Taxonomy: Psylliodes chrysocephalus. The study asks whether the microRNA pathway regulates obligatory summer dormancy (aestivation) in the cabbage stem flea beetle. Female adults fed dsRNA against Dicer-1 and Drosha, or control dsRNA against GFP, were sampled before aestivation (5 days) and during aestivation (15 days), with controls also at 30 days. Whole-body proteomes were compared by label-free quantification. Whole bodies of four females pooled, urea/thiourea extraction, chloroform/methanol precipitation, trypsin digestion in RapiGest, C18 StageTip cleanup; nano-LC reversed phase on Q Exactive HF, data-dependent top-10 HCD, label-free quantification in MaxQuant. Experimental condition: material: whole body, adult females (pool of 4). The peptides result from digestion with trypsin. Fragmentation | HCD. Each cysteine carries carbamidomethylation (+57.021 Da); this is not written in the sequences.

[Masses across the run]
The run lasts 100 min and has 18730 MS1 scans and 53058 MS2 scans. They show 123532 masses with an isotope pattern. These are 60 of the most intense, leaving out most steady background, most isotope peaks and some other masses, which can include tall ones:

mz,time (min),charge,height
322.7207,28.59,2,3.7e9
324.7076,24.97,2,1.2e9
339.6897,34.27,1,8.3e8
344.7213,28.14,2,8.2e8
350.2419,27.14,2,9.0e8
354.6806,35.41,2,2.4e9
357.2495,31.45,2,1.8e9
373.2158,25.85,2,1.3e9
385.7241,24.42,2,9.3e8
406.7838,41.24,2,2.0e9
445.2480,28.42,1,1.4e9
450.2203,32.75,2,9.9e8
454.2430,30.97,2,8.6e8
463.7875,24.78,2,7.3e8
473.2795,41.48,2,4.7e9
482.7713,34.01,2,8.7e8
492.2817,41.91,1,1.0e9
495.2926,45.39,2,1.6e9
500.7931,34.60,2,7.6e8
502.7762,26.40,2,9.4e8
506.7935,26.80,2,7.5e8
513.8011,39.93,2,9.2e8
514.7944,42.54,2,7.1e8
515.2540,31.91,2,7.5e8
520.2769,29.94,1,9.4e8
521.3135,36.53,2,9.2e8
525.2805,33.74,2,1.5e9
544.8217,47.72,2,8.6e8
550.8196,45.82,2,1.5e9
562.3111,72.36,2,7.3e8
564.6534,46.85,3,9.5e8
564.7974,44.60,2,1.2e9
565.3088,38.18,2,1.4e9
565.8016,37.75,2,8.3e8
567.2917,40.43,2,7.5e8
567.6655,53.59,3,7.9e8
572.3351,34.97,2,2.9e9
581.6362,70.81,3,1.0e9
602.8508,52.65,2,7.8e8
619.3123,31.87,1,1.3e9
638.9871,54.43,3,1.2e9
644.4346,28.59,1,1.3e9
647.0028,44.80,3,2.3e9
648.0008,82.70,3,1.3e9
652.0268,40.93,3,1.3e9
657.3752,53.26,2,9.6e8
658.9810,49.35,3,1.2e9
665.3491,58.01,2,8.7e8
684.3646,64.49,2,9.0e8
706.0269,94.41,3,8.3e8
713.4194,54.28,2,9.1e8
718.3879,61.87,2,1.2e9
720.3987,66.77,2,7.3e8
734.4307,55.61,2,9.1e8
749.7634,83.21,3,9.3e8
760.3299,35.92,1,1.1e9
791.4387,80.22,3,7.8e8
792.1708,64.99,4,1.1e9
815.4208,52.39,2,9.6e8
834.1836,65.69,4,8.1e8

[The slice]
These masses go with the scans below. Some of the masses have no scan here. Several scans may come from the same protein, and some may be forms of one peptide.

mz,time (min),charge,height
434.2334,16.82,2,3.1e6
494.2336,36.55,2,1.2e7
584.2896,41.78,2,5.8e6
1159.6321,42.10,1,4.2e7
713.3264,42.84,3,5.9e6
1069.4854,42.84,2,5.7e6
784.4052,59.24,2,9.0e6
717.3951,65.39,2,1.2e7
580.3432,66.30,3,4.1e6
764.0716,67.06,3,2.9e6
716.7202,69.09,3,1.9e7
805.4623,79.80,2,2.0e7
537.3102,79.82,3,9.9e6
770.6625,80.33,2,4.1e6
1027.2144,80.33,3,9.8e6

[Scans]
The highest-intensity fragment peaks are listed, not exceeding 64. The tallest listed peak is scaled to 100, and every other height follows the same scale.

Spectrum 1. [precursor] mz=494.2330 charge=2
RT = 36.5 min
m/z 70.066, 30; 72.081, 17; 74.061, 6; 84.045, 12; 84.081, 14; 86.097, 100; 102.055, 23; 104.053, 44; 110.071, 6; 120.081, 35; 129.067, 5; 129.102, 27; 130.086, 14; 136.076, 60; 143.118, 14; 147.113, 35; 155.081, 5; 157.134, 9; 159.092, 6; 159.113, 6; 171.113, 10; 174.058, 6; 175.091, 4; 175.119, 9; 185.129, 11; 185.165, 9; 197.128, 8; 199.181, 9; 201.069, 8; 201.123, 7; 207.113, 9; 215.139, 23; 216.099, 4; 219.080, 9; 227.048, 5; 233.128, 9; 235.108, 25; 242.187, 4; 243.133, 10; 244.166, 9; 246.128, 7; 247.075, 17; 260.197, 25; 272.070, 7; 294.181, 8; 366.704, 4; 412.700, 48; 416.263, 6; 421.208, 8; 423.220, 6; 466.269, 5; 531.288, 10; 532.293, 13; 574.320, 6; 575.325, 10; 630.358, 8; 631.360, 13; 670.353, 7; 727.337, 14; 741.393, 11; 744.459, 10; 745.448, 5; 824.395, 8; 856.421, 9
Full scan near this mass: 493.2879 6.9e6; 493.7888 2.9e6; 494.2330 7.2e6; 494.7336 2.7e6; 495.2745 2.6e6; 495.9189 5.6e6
Assigned peaks: 70.066 = imm(P), 84.081 = imm(K-NH3), 120.081 = imm(F), 129.102 = y1-H2O, 130.086 = y1-NH3, 136.076 = imm(Y), 147.113 = y1, 233.128 = a2, 412.700 = y7^2, 727.337 = y6, 824.395 = y7
Ranking:
1) YPGFNFDK | 60%
Protein: Stress-activated protein kinase JNK (PSYICH_LOCUS6058, A0A9P0CTH2), if the peptide is right

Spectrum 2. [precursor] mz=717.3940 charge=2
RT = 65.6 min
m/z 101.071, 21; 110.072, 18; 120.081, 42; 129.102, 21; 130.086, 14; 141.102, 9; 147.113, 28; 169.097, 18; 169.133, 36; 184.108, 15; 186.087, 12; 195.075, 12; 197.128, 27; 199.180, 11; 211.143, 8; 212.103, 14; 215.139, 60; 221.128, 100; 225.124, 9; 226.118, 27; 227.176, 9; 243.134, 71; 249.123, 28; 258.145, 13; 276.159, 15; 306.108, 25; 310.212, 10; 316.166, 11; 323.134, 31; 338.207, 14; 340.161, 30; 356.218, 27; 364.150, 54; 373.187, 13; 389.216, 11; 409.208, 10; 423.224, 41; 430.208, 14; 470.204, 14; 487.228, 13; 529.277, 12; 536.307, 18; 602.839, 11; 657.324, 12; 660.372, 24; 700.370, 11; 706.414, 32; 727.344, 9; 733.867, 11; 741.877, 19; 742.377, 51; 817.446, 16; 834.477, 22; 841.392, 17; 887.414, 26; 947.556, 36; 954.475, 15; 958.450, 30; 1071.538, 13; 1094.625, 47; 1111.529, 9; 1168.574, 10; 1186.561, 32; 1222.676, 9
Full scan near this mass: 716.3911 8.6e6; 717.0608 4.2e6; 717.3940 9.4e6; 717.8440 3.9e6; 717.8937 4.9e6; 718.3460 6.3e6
Assigned peaks: 101.071 = imm(Q), 120.081 = imm(F), 129.102 = y1-H2O, 130.086 = y1-NH3, 147.113 = y1, 184.108 = a2, 195.075 = b2-NH3, 212.103 = b2, 258.145 = y2-H2O, 276.159 = y2, 323.134 = b3-NH3, 340.161 = b3, 373.187 = int. PQF, 389.216 = int. QFL, 423.224 = y3, 470.204 = b4-NH3, 487.228 = b4, 536.307 = y4, 602.839 = y10-H2O^2, 660.372 = y11^2, 706.414 = y6, 817.446 = y7-NH3, 834.477 = y7, 947.556 = y8, 1094.625 = y9, 1222.676 = y10
Ranking:
1) NPQFLQGLIFEK | 99%
Protein: Signal recognition particle subunit SRP72 (PSYICH_LOCUS4512, A0A9P0CRX6)
Probably co-isolated: TFDLATETFFDK [z=2] - 249.123 = b2, 364.150 = b3, 409.208 = y3, 657.324 = y5, 887.414 = y7, 958.450 = y8, 1071.538 = y9, 1186.561 = y10

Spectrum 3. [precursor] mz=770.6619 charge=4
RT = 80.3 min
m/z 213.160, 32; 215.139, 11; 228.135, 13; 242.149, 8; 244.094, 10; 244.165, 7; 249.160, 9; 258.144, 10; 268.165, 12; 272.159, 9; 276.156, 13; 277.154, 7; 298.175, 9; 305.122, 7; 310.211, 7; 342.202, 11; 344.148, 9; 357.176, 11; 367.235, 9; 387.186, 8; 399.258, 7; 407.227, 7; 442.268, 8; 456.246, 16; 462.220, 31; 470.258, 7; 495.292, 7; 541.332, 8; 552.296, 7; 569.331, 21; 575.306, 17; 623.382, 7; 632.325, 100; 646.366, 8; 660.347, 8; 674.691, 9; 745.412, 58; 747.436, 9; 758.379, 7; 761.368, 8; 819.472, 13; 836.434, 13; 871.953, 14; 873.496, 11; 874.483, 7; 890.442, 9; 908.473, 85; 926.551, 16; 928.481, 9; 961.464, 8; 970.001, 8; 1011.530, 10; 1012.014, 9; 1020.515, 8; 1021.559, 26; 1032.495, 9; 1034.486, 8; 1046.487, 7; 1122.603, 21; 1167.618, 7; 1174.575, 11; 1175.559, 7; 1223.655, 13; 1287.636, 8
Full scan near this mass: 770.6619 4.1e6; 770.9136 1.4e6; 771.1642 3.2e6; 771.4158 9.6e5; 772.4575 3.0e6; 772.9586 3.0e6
Assigned peaks: 213.160 = b2, 215.139 = int. LT, 228.135 = int. NI, 242.149 = int. GAL, 244.094 = int. EN, 249.160 = int. LY-CO, 258.144 = y2-H2O, 268.165 = int. PGI, 276.156 = y2, 277.154 = int. LY, 342.202 = b3, 357.176 = int. LEN, 367.235 = int. PGIV, 387.186 = y3-H2O, 456.246 = b4, 462.220 = y4, 495.292 = int. PGIVGA, 541.332 = a5, 569.331 = b5, 575.306 = y5, 632.325 = y6, 745.412 = y7, 836.434 = b16^2, 871.953 = b17^2, 908.473 = y8, 1021.559 = y9, 1122.603 = y10, 1167.618 = b22^2, 1223.655 = y11
Ranking:
1) VLENIGEDSYKPGIVGALTTLYLGIGEEK with an M+1 precursor | 99%
Protein: Signal recognition particle subunit SRP72 (PSYICH_LOCUS4512, A0A9P0CRX6)

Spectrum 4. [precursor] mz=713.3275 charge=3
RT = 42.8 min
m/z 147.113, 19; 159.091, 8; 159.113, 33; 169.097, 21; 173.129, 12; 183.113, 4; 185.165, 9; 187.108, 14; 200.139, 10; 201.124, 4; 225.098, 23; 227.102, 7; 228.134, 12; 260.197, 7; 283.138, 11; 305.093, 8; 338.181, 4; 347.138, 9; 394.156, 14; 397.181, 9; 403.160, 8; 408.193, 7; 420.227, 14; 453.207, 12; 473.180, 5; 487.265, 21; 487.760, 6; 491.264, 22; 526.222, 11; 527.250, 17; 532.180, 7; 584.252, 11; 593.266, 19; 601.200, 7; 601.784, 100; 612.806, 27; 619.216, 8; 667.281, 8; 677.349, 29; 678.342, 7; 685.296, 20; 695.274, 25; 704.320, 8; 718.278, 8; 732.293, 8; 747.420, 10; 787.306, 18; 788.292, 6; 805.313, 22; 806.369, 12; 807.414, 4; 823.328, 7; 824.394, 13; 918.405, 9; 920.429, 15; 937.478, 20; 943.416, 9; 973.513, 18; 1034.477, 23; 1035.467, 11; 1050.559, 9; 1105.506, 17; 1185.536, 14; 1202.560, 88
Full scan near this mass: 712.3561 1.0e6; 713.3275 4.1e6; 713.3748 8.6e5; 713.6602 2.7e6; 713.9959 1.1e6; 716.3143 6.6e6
Assigned peaks: 147.113 = y1, 159.091 = imm(W), 159.113 = a2, 169.097 = b2-H2O, 173.129 = int. SI-CO, 183.113 = int. SI-H2O, 187.108 = b2, 201.124 = int. SI, 260.197 = y2, 283.138 = int. PAN, 305.093 = int. CGS, 347.138 = b3, 397.181 = int. PANN, 420.227 = y3, 473.180 = b5-H2O, 491.264 = y4, 526.222 = int. PANNE, 593.266 = y10-NH3^2, 601.784 = y10^2, 677.349 = y5, 718.278 = b8-H2O, 805.313 = b9-H2O, 823.328 = b9, 824.394 = y15^2, 918.405 = b10-H2O, 920.429 = y7, 1034.477 = y8, 1105.506 = y9, 1185.536 = y10-NH3, 1202.560 = y10
Ranking:
1) SVCGSSGTSIPANNEWACLK | 99%
Protein: Uncharacterized protein (PSYICH_LOCUS6540, A0A9P0CQP2)

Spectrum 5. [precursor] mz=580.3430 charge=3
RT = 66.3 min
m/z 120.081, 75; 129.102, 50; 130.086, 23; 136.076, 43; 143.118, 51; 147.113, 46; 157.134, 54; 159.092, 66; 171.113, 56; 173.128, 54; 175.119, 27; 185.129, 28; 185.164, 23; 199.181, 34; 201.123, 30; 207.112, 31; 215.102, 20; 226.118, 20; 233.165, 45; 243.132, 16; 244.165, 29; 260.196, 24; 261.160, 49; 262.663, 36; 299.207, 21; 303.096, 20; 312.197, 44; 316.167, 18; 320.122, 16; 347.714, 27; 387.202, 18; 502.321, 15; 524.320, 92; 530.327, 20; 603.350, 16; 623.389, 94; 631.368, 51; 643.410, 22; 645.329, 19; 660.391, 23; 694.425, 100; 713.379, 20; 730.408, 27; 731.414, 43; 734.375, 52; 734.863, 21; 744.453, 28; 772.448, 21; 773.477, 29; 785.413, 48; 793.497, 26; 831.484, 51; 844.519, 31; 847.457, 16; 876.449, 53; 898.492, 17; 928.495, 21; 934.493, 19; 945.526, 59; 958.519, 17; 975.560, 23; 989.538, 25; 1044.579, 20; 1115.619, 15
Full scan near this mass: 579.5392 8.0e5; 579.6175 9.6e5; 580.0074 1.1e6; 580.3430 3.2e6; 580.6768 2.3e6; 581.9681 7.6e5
Assigned peaks: 129.102 = y1-H2O, 130.086 = y1-NH3, 147.113 = y1, 260.196 = y2, 262.663 = b5^2, 299.207 = b3, 312.197 = b6^2, 347.714 = b7^2, 502.321 = y4, 524.320 = b5, 623.389 = b6, 631.368 = y5, 694.425 = b7, 731.414 = b14-NH3^2, 744.453 = y6, 793.497 = b8, 831.484 = y7, 928.495 = y8-NH3, 945.526 = y8, 1044.579 = y9, 1115.619 = y10
Ranking:
1) KGLPQVAVNSLEELLK with an M+1 precursor | 99%
Protein: Signal recognition particle subunit SRP72 (PSYICH_LOCUS4512, A0A9P0CRX6)

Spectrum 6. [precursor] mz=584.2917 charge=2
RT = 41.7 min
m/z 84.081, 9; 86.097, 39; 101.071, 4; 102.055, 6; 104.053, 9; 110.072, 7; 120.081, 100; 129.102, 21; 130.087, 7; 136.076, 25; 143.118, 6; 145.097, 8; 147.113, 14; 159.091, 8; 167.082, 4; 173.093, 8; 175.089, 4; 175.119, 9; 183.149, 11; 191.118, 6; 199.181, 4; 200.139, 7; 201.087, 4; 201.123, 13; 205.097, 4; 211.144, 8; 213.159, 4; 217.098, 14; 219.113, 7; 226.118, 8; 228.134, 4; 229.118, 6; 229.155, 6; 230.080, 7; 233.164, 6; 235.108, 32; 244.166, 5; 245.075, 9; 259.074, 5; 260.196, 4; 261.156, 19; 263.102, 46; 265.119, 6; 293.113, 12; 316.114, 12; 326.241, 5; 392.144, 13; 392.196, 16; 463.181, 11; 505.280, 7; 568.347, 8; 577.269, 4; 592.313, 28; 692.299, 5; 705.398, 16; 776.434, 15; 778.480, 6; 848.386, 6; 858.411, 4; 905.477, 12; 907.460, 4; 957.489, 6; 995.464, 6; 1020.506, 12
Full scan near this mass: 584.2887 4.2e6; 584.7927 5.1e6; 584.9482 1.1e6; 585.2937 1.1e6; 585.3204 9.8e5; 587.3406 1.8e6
Assigned peaks: 84.081 = imm(K-NH3), 86.097 = imm(L/I), 102.055 = imm(E), 104.053 = imm(M), 120.081 = imm(F), 129.102 = y1-H2O, 130.087 = y1-NH3, 147.113 = y1, 201.087 = int. EA, 201.123 = int. IS, 235.108 = a2, 245.075 = int. DE, 261.156 = y2, 263.102 = b2, 316.114 = int. DEA, 392.144 = b3, 392.196 = y3, 463.181 = b4, 505.280 = y4, 592.313 = y5, 705.398 = y6, 776.434 = y7, 905.477 = y8, 1020.506 = y9
Ranking:
1) FDEAISLMNK | 99%
Protein: Signal recognition particle subunit SRP72 (PSYICH_LOCUS4512, A0A9P0CRX6)
Probably co-isolated: TAFGVDWSER [z=2] - 173.093 = b2, 175.119 = y1, 577.269 = y4, 692.299 = y5, 848.386 = y7, 995.464 = y8

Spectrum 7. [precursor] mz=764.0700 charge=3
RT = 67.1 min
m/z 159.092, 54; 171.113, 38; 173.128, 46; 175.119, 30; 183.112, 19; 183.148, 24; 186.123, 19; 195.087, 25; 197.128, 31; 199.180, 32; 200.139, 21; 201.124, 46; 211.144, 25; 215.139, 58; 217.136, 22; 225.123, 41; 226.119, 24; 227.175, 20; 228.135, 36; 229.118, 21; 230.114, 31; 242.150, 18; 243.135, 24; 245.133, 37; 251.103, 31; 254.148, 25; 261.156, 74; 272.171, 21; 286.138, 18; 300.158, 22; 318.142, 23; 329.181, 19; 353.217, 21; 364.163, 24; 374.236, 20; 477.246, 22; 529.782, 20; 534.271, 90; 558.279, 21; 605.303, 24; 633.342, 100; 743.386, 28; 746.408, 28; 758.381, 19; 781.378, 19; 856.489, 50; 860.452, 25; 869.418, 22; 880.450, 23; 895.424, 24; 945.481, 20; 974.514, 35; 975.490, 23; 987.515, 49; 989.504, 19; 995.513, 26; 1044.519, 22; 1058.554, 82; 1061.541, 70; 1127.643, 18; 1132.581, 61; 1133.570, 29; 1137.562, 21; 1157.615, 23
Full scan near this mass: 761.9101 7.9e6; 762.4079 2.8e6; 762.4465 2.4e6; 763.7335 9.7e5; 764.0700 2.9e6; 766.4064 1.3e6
Assigned peaks: 242.150 = int. AVA, 261.156 = y2, 329.181 = int. AVAS, 374.236 = y3, 529.782 = b10^2, 534.271 = y4, 558.279 = y10-NH3^2, 633.342 = y5, 743.386 = b7, 856.489 = b8, 860.452 = y7, 974.514 = y8, 987.515 = b9, 1044.519 = y9-NH3, 1058.554 = b10, 1061.541 = y9, 1132.581 = y10, 1157.615 = b11
Ranking:
1) LKLDDSALMAVASNNIVCINK with an M+1 precursor | 98%
Protein: Signal recognition particle subunit SRP72 (PSYICH_LOCUS4512, A0A9P0CRX6)

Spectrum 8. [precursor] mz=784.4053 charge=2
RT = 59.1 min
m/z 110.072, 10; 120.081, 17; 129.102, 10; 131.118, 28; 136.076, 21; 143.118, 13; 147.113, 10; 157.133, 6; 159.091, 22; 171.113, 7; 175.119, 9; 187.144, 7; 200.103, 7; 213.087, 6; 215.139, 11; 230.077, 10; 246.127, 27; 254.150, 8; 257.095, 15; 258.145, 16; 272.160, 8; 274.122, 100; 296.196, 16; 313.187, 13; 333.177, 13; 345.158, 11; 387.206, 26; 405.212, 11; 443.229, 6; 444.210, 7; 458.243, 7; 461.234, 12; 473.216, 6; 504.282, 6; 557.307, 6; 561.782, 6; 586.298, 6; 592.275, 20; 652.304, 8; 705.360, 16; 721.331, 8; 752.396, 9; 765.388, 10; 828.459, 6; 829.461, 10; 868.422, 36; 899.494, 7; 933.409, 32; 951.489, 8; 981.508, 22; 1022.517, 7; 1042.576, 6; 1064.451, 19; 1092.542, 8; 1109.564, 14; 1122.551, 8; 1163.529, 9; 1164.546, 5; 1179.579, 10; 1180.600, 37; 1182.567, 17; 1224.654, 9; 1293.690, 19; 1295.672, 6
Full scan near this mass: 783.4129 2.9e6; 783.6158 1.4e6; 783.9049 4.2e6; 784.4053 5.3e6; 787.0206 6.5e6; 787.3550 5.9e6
Assigned peaks: 129.102 = y1-H2O, 136.076 = imm(Y), 147.113 = y1, 200.103 = int. AQ, 246.127 = a2, 258.145 = y2-H2O, 274.122 = b2, 313.187 = int. IAQ, 333.177 = y3, 345.158 = int. CIA, 387.206 = b3, 405.212 = int. QIY, 443.229 = y4-H2O, 444.210 = y4-NH3, 458.243 = b4, 461.234 = y4, 473.216 = int. CIAQ, 586.298 = b5, 592.275 = y5, 705.360 = y6, 868.422 = y7, 981.508 = y8, 1092.542 = y9-NH3, 1109.564 = y9, 1180.600 = y10, 1293.690 = y11
Ranking:
1) LCIAQIYLMQGEK with an M+1 precursor | 99%
Protein: Signal recognition particle subunit SRP72 (PSYICH_LOCUS4512, A0A9P0CRX6)

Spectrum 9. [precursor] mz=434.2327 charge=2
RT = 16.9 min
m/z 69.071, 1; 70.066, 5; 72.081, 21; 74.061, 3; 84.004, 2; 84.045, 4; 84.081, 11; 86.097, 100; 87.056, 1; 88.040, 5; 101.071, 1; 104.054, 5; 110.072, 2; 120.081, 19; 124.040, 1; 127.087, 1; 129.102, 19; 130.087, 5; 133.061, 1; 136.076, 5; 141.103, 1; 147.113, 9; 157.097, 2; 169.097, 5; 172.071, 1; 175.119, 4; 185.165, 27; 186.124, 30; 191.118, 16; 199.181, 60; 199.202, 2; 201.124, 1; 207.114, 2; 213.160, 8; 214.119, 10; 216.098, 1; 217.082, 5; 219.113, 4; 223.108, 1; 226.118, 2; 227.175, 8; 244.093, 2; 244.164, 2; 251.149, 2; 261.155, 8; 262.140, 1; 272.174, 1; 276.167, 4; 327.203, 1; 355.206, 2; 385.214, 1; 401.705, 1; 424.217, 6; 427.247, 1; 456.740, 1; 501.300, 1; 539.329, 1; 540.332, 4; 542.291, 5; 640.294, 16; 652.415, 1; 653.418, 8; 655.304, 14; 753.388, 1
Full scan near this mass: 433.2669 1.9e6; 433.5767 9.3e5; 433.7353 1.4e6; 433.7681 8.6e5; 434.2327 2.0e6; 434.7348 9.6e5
Assigned peaks: 84.045 = imm(E-H2O), 84.081 = imm(K-NH3), 86.097 = imm(L/I), 87.056 = imm(N), 129.102 = y1-H2O, 130.087 = y1-NH3, 136.076 = imm(Y), 147.113 = y1, 199.181 = a2, 201.124 = int. IS, 217.082 = int. SE, 227.175 = b2, 261.155 = y2, 424.217 = y3, 640.294 = y5
Ranking:
1) LISEYNK with an M+1 precursor | 30%
2) IVSYETR | 30%
More than one peptide fits the precursor and some of the fragments.
Probably co-isolated: NVLLAHAK [z=2] - 214.119 = b2, 327.203 = b3, 355.206 = y3, 539.329 = y5, 652.415 = y6

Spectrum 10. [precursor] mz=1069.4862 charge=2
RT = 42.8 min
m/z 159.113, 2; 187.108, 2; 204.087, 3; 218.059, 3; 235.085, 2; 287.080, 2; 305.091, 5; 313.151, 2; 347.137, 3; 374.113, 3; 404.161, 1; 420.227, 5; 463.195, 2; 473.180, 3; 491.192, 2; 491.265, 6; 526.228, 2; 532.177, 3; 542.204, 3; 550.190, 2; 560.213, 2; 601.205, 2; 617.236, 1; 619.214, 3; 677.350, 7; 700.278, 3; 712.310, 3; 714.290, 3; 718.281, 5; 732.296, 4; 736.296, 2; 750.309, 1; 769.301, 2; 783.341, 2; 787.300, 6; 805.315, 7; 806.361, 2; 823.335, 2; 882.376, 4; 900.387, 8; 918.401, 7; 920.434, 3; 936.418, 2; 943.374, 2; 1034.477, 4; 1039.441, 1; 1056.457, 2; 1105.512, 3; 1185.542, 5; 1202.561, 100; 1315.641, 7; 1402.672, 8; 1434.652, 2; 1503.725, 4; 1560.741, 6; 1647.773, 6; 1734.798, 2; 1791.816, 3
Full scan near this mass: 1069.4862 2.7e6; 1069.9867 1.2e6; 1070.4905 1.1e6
The same neutral mass as scan 4, at another charge and at about the same time. Shared peaks include scan 4's b9, y3, y4, y5, y7, y8, y9 and y10.
Assigned peaks: 159.113 = a2, 187.108 = b2, 218.059 = int. CG, 287.080 = int. CGS-H2O, 305.091 = int. CGS, 347.137 = b3, 404.161 = b4, 420.227 = y3, 463.195 = a5, 473.180 = b5-H2O, 491.192 = b5, 491.265 = y4, 526.228 = int. PANNE, 560.213 = b6-H2O, 617.236 = b7-H2O, 677.350 = y5, 712.310 = int. PANNEW, 718.281 = b8-H2O, 736.296 = b8, 805.315 = b9-H2O, 823.335 = b9, 918.401 = b10-H2O, 920.434 = y7, 936.418 = b10, 1034.477 = y8, 1105.512 = y9, 1185.542 = y10-NH3, 1202.561 = y10, 1315.641 = y11, 1402.672 = y12, 1503.725 = y13, 1560.741 = y14, 1647.773 = y15, 1734.798 = y16, 1791.816 = y17
Ranking:
1) SVCGSSGTSIPANNEWACLK | 99%
Protein: Uncharacterized protein (PSYICH_LOCUS6540, A0A9P0CQP2)

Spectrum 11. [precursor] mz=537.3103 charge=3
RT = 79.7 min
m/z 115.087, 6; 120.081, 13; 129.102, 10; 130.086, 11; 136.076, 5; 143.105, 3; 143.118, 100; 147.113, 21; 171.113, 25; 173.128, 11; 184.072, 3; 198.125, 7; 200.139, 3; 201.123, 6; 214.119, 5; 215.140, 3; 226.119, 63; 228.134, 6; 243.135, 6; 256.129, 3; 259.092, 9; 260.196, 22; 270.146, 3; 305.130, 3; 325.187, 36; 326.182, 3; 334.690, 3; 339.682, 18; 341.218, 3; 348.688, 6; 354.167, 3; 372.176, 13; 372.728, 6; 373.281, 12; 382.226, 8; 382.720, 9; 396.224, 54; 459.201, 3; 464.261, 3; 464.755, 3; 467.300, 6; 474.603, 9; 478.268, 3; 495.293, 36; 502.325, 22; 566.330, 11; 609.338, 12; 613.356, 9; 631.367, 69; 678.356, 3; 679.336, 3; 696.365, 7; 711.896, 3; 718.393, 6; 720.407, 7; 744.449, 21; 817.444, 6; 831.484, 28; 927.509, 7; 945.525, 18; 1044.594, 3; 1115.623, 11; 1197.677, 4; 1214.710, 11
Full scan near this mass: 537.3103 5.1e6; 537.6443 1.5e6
Assigned peaks: 129.102 = y1-H2O, 130.086 = y1-NH3, 143.118 = a2, 147.113 = y1, 171.113 = b2, 173.128 = int. SL-CO, 198.125 = int. PQ-CO, 200.139 = int. QV-CO, 201.123 = int. SL, 214.119 = int. VN, 215.140 = int. LE-CO, 226.119 = int. PQ, 228.134 = int. QV, 243.135 = int. LE, 259.092 = int. EE, 260.196 = y2, 325.187 = int. PQV, 354.167 = int. LEE-H2O, 372.176 = int. LEE, 372.728 = y6^2, 373.281 = y3, 396.224 = b4, 464.261 = y8-H2O^2, 464.755 = y8-NH3^2, 467.300 = a5, 478.268 = b5-NH3, 495.293 = b5, 502.325 = y4, 566.330 = b6, 609.338 = int. PQVAVN, 613.356 = y5-H2O, 631.367 = y5, 711.896 = y13-NH3^2, 720.407 = y13^2, 744.449 = y6, 831.484 = y7, 927.509 = y8-H2O, 945.525 = y8, 1044.594 = y9, 1115.623 = y10, 1197.677 = y11-NH3, 1214.710 = y11
Ranking:
1) GLPQVAVNSLEELLK | 99%
Protein: Signal recognition particle subunit SRP72 (PSYICH_LOCUS4512, A0A9P0CRX6)

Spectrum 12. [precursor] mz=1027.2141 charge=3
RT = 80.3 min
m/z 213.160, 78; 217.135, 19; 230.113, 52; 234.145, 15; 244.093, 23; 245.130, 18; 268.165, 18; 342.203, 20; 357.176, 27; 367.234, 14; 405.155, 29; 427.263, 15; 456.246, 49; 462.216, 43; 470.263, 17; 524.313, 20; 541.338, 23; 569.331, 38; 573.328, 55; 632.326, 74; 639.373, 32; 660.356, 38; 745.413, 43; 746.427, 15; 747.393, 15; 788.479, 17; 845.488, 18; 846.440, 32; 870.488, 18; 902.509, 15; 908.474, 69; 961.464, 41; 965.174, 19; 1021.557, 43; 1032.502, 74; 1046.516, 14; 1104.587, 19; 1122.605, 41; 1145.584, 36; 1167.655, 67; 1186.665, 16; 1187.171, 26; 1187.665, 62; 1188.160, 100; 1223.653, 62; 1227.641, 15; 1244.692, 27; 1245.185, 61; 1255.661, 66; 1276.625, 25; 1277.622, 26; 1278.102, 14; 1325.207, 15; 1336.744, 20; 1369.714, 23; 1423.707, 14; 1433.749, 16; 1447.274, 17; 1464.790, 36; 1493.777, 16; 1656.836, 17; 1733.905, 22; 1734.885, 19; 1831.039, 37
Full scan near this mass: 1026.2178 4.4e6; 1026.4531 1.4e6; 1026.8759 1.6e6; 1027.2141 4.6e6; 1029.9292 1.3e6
Assigned peaks: 213.160 = b2, 268.165 = int. PGI, 342.203 = b3, 357.176 = int. LEN, 367.234 = int. PGIV, 456.246 = b4, 462.216 = y4, 470.263 = int. LENI, 541.338 = a5, 569.331 = b5, 632.326 = y6, 660.356 = y12-NH3^2, 745.413 = y7, 908.474 = y8, 1021.557 = y9, 1104.587 = y10-H2O, 1122.605 = y10, 1223.653 = y11, 1255.661 = y24^2, 1336.744 = y12, 1433.749 = y27^2, 1464.790 = y14, 1831.039 = y18
Ranking:
1) VLENIGEDSYKPGIVGALTTLYLGIGEEK with an M+1 precursor | 99%
Protein: Signal recognition particle subunit SRP72 (PSYICH_LOCUS4512, A0A9P0CRX6)

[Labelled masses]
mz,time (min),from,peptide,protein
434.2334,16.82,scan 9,LISEYNK with an M+1 precursor (only a guess),-
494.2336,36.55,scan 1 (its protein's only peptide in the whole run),YPGFNFDK (uncertain),"Stress-activated protein kinase JNK (A0A9P0CTH2), if the peptide is right (rests on one peptide)"
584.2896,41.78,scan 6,FDEAISLMNK,Signal recognition particle subunit SRP72 (A0A9P0CRX6)
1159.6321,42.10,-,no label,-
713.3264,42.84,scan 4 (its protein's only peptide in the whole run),SVCGSSGTSIPANNEWACLK,Uncharacterized protein (A0A9P0CQP2) (rests on one peptide)
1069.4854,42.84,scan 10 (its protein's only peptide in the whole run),SVCGSSGTSIPANNEWACLK,Uncharacterized protein (A0A9P0CQP2) (rests on one peptide)
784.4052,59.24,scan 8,LCIAQIYLMQGEK with an M+1 precursor,Signal recognition particle subunit SRP72 (A0A9P0CRX6)
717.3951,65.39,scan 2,NPQFLQGLIFEK,Signal recognition particle subunit SRP72 (A0A9P0CRX6)
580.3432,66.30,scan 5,KGLPQVAVNSLEELLK with an M+1 precursor,Signal recognition particle subunit SRP72 (A0A9P0CRX6)
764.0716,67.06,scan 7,LKLDDSALMAVASNNIVCINK with an M+1 precursor,Signal recognition particle subunit SRP72 (A0A9P0CRX6)
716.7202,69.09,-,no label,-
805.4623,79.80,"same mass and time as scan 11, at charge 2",GLPQVAVNSLEELLK,Signal recognition particle subunit SRP72 (A0A9P0CRX6)
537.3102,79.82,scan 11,GLPQVAVNSLEELLK,Signal recognition particle subunit SRP72 (A0A9P0CRX6)
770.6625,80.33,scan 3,VLENIGEDSYKPGIVGALTTLYLGIGEEK with an M+1 precursor,Signal recognition particle subunit SRP72 (A0A9P0CRX6)
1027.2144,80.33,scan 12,VLENIGEDSYKPGIVGALTTLYLGIGEEK with an M+1 precursor,Signal recognition particle subunit SRP72 (A0A9P0CRX6)

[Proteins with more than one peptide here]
- Scans 2, 3, 5, 6, 7, 8, 11 and 12: 7 peptides of Signal recognition particle subunit SRP72 (PSYICH_LOCUS4512, A0A9P0CRX6). These scans cover residues 61-82, 252-272, 372-384, 390-418 and 455-470 of its 651 residues.